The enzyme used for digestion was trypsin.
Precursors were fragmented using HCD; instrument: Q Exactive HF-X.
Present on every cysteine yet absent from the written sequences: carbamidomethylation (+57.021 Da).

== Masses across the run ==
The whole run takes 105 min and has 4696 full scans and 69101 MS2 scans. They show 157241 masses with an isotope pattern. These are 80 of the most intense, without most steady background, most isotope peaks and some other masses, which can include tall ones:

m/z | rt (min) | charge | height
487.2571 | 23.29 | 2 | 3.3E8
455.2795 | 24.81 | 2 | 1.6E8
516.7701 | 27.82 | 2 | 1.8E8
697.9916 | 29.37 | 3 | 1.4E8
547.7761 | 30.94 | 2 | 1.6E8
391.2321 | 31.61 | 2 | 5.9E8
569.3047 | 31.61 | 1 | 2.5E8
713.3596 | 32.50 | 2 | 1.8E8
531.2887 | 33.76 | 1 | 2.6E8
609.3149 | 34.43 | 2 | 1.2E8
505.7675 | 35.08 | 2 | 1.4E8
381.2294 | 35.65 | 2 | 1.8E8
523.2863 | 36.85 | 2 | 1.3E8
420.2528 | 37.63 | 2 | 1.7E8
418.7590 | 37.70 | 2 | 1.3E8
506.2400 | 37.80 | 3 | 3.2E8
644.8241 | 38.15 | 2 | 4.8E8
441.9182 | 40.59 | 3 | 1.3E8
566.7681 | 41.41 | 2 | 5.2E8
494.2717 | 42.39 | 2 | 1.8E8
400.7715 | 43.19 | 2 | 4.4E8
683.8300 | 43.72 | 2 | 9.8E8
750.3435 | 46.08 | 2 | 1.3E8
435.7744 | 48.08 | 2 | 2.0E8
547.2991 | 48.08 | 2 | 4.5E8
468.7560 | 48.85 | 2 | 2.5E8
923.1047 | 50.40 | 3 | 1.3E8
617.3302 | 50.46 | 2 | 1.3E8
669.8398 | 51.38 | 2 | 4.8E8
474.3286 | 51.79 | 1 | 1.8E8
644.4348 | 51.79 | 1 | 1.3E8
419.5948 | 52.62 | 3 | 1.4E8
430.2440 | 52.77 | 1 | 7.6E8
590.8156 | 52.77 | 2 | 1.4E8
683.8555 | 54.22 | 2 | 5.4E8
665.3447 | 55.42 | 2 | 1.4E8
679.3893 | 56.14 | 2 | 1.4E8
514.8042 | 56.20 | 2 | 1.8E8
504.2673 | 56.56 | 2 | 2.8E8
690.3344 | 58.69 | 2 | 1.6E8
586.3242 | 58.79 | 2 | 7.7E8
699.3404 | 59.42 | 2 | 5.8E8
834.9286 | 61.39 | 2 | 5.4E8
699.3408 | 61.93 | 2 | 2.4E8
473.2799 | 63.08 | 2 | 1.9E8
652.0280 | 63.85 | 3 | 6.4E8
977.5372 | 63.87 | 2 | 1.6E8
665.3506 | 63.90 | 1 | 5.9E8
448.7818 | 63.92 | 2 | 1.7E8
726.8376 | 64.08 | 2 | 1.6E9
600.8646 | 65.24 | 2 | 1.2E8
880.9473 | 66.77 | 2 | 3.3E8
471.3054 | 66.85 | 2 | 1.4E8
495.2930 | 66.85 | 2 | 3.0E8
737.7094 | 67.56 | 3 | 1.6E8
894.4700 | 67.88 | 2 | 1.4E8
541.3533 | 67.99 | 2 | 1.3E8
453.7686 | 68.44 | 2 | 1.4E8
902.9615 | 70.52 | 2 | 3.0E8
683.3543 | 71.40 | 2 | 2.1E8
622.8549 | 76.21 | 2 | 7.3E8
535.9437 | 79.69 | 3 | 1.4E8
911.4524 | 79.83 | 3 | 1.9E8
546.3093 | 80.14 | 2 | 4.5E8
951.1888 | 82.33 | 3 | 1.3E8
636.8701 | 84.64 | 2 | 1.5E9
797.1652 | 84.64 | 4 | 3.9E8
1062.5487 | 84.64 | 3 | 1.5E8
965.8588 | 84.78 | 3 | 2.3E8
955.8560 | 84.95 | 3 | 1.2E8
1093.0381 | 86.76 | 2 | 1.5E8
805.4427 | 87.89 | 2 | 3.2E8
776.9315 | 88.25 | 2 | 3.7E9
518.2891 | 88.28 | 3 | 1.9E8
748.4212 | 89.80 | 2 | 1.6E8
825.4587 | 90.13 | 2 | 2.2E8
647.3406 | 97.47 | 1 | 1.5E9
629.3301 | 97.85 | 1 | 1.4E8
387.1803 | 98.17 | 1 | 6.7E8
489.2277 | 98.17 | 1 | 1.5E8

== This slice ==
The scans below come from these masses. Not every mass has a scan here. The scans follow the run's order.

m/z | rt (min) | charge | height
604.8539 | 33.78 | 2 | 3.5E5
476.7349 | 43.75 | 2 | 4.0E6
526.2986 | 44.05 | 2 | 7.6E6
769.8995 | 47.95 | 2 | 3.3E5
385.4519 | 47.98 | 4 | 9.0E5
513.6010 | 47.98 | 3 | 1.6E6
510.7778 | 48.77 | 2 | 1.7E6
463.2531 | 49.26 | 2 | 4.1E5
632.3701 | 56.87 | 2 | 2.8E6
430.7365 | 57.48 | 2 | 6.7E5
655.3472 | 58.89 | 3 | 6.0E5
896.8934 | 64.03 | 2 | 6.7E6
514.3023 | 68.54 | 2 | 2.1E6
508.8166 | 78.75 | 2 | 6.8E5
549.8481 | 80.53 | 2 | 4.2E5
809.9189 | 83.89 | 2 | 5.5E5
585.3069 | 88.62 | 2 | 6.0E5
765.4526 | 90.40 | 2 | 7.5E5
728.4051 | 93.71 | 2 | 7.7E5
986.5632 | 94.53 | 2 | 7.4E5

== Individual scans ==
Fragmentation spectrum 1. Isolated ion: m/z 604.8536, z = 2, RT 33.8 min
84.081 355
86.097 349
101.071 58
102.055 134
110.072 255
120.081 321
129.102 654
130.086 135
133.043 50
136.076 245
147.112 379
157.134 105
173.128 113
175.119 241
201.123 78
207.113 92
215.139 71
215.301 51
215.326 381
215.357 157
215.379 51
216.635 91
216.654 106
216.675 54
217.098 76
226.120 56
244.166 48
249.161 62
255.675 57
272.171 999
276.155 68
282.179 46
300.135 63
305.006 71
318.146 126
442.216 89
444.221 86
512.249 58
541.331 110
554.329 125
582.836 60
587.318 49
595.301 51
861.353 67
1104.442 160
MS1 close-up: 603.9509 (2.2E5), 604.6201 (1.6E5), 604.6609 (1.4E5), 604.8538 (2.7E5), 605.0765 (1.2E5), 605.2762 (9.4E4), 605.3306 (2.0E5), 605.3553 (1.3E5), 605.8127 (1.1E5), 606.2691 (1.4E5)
Peptide candidates: no peptide assigned

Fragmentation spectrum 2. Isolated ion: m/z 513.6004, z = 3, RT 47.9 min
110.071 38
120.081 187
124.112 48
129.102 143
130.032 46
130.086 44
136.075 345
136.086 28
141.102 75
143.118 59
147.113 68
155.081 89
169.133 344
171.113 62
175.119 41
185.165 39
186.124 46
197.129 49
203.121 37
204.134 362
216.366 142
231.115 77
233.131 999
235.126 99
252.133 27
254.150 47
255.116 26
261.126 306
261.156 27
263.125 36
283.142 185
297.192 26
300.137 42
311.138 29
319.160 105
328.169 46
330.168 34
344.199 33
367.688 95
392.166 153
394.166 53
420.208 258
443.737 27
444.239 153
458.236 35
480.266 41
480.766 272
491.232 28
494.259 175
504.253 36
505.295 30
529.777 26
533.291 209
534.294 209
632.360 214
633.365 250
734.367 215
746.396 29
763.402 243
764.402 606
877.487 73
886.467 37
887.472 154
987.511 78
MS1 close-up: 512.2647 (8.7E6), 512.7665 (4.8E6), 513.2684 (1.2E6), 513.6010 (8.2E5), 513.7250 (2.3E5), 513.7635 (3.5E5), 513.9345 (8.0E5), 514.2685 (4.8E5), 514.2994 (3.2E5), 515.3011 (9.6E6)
Peptide candidates:
  YFGLAPGVPHSHTR (0.90)
Labelled peaks: imm(H) (110.071), imm(F) (120.081), imm(Y) (136.075), y1 (175.119), a2 (283.142), b2 (311.138), y5(2+) (319.160), y6(2+) (367.688), y9(2+) (494.259), y10(2+) (529.777), y6 (734.367), y9 (987.511)
Apparently also in the isolation window: M[+15.9949]IMVITDGK (2+, m/z 512.26): y1 (147.113), y2 (204.134), b2 (261.126), b3 (392.166), y4 (420.208), b4 (491.232), y5 (533.291), y6 (632.360), y7 (763.402)

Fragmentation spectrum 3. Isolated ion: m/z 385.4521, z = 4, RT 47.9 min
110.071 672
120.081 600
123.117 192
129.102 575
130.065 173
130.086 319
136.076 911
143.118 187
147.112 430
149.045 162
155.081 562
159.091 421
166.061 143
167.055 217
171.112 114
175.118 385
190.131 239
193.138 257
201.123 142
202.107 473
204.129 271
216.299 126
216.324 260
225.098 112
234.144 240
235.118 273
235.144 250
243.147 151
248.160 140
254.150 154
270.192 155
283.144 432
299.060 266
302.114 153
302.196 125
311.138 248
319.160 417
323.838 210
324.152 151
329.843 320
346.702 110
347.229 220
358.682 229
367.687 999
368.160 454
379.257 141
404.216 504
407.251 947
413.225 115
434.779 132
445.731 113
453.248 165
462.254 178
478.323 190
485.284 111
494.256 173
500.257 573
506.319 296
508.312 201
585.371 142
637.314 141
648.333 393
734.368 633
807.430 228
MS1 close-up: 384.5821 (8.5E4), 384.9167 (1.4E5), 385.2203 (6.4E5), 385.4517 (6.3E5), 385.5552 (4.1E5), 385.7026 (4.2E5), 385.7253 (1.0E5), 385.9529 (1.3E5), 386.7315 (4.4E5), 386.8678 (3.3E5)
Same neutral mass as scan 2, in a different charge state and at about the same time. Shared peaks include that scan's b2, y1, y5(2+), y6, y6(2+) and y9(2+).
Peptide candidates:
  YFGLAPGVPHSHTR (0.99)
Labelled peaks: imm(H) (110.071), imm(F) (120.081), imm(Y) (136.076), y1 (175.118), internal PGV (254.150), a2 (283.144), b2 (311.138), y5(2+) (319.160), y9(3+) (329.843), y6-H2O(2+) (358.682), y6(2+) (367.687), b3 (368.160), y3 (413.225), y8(2+) (445.731), y9(2+) (494.256), y4 (500.257), y5 (637.314), y6 (734.368)

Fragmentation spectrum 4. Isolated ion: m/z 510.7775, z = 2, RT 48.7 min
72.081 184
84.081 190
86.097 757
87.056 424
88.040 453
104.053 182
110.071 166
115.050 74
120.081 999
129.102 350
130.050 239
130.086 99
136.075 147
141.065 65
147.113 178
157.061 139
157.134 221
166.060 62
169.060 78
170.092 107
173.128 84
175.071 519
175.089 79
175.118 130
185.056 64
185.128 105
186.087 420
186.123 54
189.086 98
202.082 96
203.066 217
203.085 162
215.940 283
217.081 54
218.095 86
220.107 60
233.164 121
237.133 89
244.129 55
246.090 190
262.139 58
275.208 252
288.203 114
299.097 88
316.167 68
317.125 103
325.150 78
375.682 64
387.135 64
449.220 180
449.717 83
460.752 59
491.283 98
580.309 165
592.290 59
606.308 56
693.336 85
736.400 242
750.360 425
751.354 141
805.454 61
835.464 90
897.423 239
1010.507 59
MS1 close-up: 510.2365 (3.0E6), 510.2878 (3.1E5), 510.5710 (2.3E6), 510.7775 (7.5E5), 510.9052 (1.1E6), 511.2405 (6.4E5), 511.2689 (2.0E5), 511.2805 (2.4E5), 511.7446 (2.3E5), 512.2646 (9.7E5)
Peptide candidates:
  ANVGVYELR (0.99)
Labelled peaks: imm(V) (72.081), imm(L/I) (86.097), imm(N) (87.056), imm(Y) (136.075), b2-NH3 (169.060), y1 (175.118), b2 (186.087), y2 (288.203), b4-NH3 (325.150), y4 (580.309), y6 (736.400), y7 (835.464)

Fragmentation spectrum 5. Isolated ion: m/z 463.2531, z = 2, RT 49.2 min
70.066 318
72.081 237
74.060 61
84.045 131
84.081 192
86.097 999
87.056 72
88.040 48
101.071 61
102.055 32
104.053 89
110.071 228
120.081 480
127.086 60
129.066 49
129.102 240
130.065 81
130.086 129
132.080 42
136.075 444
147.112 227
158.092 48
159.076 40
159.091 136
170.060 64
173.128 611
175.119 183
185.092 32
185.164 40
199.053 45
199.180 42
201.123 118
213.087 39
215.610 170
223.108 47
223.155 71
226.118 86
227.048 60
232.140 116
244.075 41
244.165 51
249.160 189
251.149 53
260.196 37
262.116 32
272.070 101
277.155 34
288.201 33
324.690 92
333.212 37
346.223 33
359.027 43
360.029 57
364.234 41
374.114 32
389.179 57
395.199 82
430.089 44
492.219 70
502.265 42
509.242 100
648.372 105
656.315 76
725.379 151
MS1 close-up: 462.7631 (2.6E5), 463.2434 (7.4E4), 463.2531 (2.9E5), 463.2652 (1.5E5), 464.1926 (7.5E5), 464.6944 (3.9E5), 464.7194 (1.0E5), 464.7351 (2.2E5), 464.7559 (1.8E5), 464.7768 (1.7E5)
Peptide candidates:
  SLSASFSVK (0.85)
Labelled peaks: imm(V) (72.081), imm(K-NH3) (84.081), imm(L/I) (86.097), imm(F) (120.081), y1-H2O (129.102), y1-NH3 (130.086), y1 (147.112), a2 (173.128), b2 (201.123), y3 (333.212), y7 (725.379)

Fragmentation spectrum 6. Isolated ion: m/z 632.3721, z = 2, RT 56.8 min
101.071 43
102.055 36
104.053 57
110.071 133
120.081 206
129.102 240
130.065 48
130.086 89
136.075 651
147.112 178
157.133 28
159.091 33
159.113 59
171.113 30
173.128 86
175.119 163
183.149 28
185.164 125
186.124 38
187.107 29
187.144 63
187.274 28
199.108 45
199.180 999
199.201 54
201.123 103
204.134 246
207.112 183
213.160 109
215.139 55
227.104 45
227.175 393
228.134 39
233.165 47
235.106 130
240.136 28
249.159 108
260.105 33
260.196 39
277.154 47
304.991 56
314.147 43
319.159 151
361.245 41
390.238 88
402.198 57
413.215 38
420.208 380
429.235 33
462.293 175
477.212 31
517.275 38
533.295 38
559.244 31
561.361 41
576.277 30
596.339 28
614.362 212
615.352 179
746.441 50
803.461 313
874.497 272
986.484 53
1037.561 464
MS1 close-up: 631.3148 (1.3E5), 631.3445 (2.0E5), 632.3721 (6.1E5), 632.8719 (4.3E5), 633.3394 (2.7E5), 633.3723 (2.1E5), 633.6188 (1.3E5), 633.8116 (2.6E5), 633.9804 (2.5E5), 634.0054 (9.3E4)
Peptide candidates:
  LIYAGNAVTTIK (0.99)
Labelled peaks: y1-H2O (129.102), y1-NH3 (130.086), imm(Y) (136.075), y1 (147.112), internal AV (171.113), internal VT-CO (173.128), internal TI-CO (187.144), a2 (199.180), internal VT (201.123), internal YA-CO (207.112), internal TI (215.139), b2 (227.175), internal YA (235.106), internal IY-CO (249.159), y2 (260.196), internal IY (277.154), internal AGNA (314.147), y3 (361.245), b3 (390.238), y9-NH3(2+) (429.235), y4 (462.293), y5 (561.361), y7 (746.441), y8 (803.461), y9 (874.497), y10 (1037.561)

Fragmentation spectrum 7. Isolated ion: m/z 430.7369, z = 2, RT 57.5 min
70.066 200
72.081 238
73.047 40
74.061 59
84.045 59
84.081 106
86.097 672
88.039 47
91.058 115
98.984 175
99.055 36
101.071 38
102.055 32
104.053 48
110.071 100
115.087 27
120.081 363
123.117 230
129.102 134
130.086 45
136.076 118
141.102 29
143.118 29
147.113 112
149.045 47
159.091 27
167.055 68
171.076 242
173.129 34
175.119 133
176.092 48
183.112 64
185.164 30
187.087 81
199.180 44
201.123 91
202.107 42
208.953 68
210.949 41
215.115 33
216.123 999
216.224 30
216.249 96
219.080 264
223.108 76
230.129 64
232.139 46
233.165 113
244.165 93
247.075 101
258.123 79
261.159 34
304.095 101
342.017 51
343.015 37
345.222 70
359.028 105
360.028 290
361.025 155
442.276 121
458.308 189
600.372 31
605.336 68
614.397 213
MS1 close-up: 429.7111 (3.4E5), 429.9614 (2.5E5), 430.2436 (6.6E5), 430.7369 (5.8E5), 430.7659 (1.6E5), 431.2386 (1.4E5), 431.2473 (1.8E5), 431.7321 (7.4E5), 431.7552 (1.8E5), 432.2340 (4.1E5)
Peptide candidates:
  DMGVLIGR (0.99)
Labelled peaks: imm(V) (72.081), imm(L/I) (86.097), a1 (88.039), imm(M) (104.053), y1 (175.119), y2-NH3 (215.115), a2 (219.080), y2 (232.139), b2 (247.075), b3 (304.095), y3 (345.222), y4 (458.308), y6 (614.397)

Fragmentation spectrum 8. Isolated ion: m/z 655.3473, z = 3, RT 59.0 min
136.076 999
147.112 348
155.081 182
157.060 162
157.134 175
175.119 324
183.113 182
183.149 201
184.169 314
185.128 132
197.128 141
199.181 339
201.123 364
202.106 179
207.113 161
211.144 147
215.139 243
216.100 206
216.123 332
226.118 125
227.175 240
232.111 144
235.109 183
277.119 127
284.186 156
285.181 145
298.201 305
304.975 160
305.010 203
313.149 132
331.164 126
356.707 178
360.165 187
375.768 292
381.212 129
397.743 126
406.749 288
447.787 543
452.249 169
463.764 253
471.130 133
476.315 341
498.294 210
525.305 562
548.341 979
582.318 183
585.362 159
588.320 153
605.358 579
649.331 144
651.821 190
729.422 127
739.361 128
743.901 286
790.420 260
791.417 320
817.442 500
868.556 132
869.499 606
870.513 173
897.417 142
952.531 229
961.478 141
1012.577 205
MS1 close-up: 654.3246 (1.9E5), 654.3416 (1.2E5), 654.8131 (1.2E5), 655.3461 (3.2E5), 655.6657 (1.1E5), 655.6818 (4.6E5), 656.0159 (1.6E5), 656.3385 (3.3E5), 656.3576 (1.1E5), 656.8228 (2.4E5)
Peptide candidates:
  SDKFTERPLNNPIASFK (0.90)
Labelled peaks: y1 (147.112), b3-H2O (313.149), b3 (331.164), y3 (381.212), y4 (452.249), p-H2O(3+) (649.331), b11(2+) (651.821), y13(2+) (743.901), y14(2+) (817.442), b8 (961.478)

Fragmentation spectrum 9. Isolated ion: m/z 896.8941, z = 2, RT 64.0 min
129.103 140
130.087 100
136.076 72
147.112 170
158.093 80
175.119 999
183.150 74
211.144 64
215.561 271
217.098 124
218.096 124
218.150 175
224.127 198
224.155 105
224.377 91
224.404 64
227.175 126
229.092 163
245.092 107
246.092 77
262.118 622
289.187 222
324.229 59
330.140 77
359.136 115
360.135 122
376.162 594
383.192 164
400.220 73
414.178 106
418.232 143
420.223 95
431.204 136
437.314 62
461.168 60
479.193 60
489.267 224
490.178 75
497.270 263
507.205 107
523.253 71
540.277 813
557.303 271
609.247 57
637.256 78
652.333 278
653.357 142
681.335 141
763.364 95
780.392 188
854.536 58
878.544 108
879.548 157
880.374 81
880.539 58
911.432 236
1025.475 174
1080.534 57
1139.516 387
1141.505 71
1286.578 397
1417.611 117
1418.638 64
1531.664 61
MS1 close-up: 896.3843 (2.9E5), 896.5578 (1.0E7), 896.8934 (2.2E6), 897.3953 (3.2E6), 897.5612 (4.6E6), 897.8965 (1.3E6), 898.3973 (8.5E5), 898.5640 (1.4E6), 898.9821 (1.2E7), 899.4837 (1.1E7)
Peptide candidates:
  FNNMFNNMQYGE[+14.0157]AAK (0.55)
Labelled peaks: y1-H2O (129.103), y1-NH3 (130.087), imm(Y) (136.076), y1 (147.112), internal NM-CO (218.096), y2 (218.150), internal NN (229.092), b2-NH3 (245.092), internal NM (246.092), b2 (262.118), y3 (289.187), b3-NH3 (359.136), internal NNM (360.135), b3 (376.162), y5 (489.267), b4-NH3 (490.178), b4 (507.205), y6 (652.333), y7-NH3 (763.364), y7 (780.392), y8 (911.432), y9 (1025.475), y10 (1139.516), y11 (1286.578), y12 (1417.611), y13 (1531.664)

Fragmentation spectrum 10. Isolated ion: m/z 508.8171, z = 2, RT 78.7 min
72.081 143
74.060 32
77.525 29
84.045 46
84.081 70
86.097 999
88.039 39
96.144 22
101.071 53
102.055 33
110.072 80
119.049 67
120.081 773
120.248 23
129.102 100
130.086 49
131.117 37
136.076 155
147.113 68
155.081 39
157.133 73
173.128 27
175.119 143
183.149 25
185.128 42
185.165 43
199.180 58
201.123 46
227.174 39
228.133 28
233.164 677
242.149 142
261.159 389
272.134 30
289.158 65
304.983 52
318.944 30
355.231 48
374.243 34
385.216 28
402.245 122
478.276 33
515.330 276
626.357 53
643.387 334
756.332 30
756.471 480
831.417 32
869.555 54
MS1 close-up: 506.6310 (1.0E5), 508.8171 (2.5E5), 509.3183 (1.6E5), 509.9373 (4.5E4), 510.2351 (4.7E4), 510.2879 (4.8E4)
Peptide candidates:
  FLLQLINR (0.99)
Labelled peaks: imm(Q-NH3) (84.045), imm(L/I) (86.097), imm(Q) (101.071), imm(F) (120.081), y1 (175.119), internal LL-CO (199.180), internal LL (227.174), internal IN (228.133), a2 (233.164), internal LQ (242.149), b2 (261.159), y2-NH3 (272.134), y2 (289.158), internal LLQ (355.231), b3 (374.243), y3-NH3 (385.216), y3 (402.245), y4 (515.330), y5-NH3 (626.357), y5 (643.387), y6 (756.471), y7 (869.555)

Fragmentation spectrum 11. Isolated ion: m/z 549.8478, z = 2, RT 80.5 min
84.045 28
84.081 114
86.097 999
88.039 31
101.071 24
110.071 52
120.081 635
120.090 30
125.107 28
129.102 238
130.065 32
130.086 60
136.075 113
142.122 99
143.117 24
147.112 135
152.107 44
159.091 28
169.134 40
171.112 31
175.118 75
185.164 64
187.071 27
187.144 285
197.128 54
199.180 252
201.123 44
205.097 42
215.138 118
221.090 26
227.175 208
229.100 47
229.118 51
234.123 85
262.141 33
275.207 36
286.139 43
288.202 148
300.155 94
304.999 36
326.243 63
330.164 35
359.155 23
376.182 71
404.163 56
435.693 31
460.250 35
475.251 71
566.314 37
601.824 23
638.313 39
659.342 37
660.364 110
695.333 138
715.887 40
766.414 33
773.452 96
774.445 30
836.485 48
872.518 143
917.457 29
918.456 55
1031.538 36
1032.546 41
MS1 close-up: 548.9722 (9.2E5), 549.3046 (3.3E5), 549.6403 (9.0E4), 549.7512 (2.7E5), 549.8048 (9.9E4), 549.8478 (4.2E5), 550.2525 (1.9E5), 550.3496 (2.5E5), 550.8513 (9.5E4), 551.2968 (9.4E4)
Peptide candidates:
  IIVISIGDLR (0.85)
Labelled peaks: imm(L/I) (86.097), imm(D) (88.039), y1 (175.118), a2 (199.180), b2 (227.175), internal IGD (286.139), y2 (288.202), b3 (326.243), y4 (460.250), y6 (660.364), y7 (773.452), y8 (872.518)

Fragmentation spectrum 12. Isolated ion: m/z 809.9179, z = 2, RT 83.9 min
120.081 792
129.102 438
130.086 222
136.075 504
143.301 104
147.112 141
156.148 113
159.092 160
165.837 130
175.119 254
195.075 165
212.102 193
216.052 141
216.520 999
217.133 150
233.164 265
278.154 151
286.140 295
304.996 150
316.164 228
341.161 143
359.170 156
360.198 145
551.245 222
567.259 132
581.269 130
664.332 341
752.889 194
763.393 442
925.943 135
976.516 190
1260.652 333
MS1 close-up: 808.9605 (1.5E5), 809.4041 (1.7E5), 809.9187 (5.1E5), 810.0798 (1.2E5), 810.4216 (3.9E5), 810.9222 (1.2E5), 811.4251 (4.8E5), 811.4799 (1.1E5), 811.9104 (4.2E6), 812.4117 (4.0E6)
Peptide candidates:
  NPFGNLNVVLSEGMK (0.99)
Labelled peaks: imm(F) (120.081), y1-H2O (129.102), y1-NH3 (130.086), y1 (147.112), b2-NH3 (195.075), b2 (212.102), y2 (278.154), b3-H2O (341.161), b3 (359.170), y5 (551.245), y6 (664.332), y14(2+) (752.889), y7 (763.393), y9 (976.516), y12 (1260.652)

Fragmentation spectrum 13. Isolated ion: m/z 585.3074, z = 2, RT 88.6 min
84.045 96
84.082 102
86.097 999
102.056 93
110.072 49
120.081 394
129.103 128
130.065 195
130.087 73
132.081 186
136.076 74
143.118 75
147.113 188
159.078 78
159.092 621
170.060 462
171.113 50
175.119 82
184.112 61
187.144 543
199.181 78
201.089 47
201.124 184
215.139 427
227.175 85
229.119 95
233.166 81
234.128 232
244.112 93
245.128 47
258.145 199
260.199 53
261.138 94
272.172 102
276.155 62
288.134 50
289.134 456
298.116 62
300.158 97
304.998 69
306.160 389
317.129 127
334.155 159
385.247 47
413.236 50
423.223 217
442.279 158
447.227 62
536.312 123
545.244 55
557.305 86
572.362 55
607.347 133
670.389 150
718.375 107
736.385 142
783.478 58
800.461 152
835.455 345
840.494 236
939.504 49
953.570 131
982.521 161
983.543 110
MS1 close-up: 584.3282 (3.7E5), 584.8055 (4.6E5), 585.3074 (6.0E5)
Peptide candidates:
  WFVEALFEK with an M+1 precursor (0.99)
Labelled peaks: imm(E-H2O) (84.045), imm(K-NH3) (84.082), imm(L/I) (86.097), imm(E) (102.056), imm(F) (120.081), y1-H2O (129.103), y1-NH3 (130.087), y1 (147.113), imm(W) (159.092), internal EA (201.089), internal VE-CO (201.124), internal VE (229.119), y2-H2O (258.145), y2 (276.155), internal VEA (300.158), a2 (306.160), b2 (334.155), internal VEAL (413.236), y3 (423.223), y4 (536.312), y5 (607.347), y6-H2O (718.375), y6 (736.385), y7 (835.455), y8 (982.521)

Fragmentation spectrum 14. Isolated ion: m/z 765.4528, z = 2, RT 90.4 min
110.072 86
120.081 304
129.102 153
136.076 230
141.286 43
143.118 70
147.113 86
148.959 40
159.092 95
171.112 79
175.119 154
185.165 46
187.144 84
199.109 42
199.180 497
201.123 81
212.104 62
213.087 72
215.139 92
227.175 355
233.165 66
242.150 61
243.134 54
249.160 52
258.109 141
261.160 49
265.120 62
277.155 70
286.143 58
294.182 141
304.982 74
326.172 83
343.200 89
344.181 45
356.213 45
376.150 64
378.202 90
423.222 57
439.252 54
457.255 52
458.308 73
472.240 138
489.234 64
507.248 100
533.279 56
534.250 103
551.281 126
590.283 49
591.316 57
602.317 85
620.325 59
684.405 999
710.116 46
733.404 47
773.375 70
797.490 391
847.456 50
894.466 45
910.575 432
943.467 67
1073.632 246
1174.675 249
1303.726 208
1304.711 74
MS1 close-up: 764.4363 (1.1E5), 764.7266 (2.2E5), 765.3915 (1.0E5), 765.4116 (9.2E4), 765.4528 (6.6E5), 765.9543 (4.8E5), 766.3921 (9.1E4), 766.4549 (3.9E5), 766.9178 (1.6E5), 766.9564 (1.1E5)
Peptide candidates:
  LLETYLIPEVAIR (0.99)
Labelled peaks: imm(Y) (136.076), internal VA-CO (143.118), internal VA (171.112), y1 (175.119), a2 (199.180), internal LE-CO (215.139), b2 (227.175), internal LE (243.134), internal YL-CO (249.160), internal TY (265.120), internal YL (277.155), internal PEV (326.172), internal LET (344.181), b3 (356.213), internal TYL (378.202), b4-H2O (439.252), y4 (458.308), internal LETY (507.248), b5-H2O (602.317), b5 (620.325), y6 (684.405), b6 (733.404), y7 (797.490), y8 (910.575), y9 (1073.632), y10 (1174.675), y11 (1303.726)

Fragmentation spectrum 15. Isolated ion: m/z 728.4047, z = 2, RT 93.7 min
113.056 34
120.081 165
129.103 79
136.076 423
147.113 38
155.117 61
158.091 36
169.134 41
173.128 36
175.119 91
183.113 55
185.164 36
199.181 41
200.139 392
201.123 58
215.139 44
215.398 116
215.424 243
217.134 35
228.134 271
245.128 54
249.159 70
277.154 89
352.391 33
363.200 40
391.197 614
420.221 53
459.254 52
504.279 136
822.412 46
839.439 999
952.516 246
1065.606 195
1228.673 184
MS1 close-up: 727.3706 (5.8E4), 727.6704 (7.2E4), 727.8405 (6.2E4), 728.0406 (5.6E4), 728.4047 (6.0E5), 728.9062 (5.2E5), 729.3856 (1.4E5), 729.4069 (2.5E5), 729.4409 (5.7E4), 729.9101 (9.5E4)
Peptide candidates:
  NLYLIPFLYSGR (0.90)
Labelled peaks: imm(F) (120.081), imm(Y) (136.076), y1-NH3 (158.091), y1 (175.119), a2 (200.139), internal PF-CO (217.134), b2 (228.134), internal PF (245.128), internal LY-CO (249.159), internal LY (277.154), a3 (363.200), b3 (391.197), y7(2+) (420.221), b4 (504.279), y7-NH3 (822.412), y7 (839.439), y8 (952.516), y9 (1065.606), y10 (1228.673)

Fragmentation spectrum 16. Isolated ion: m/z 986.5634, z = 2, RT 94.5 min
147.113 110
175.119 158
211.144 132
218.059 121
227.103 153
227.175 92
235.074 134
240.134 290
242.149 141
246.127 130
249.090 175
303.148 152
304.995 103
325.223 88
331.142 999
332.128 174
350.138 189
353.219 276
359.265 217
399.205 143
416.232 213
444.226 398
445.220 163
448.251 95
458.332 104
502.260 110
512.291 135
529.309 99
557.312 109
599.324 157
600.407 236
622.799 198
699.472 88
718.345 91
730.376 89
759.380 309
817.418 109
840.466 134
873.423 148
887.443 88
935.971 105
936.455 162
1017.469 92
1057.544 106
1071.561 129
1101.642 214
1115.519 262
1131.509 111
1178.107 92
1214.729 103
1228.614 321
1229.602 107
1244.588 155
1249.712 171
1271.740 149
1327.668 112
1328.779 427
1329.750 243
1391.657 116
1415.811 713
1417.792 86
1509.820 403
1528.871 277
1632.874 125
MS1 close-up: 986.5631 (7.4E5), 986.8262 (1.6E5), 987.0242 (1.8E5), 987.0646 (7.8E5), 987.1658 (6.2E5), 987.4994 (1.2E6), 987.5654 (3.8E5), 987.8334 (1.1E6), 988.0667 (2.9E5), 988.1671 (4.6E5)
Peptide candidates:
  IGCLLSGGLDSSLVAAVLVK (0.99)
Labelled peaks: y1 (147.113), internal VAA (242.149), a3 (303.148), b3 (331.142), y3 (359.265), a4 (416.232), b4 (444.226), y4 (458.332), b5 (557.312), y6 (600.407), y7 (699.472), y11 (1101.642), y12 (1214.729), y13 (1271.740), y14 (1328.779), y15 (1415.811), y16 (1528.871)
Apparently also in the isolation window: GYTHTTQVENLFLQVLQNNPMELNR (3+, m/z 987.17): y1 (175.119), y6 (759.380), y7 (873.423), y9 (1115.519), b10 (1131.509), y10 (1228.614), b11 (1244.588), y11 (1327.668), b12 (1391.657)

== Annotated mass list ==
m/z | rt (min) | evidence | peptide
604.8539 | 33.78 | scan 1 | not assigned
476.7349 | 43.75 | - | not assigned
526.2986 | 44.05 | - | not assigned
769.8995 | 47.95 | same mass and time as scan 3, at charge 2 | YFGLAPGVPHSHTR
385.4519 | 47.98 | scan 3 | YFGLAPGVPHSHTR
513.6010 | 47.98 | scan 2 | YFGLAPGVPHSHTR
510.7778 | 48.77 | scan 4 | ANVGVYELR
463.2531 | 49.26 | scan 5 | SLSASFSVK
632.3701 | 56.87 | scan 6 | LIYAGNAVTTIK
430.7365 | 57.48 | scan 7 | DMGVLIGR
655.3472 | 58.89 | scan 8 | SDKFTERPLNNPIASFK
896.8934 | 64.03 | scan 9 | FNNMFNNMQYGE[+14.0157]AAK (uncertain)
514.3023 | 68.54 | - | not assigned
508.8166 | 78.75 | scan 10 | FLLQLINR
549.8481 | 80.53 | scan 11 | IIVISIGDLR
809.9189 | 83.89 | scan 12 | NPFGNLNVVLSEGMK
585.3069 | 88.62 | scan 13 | WFVEALFEK with an M+1 precursor
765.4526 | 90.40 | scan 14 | LLETYLIPEVAIR
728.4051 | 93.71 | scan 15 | NLYLIPFLYSGR
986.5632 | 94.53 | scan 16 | IGCLLSGGLDSSLVAAVLVK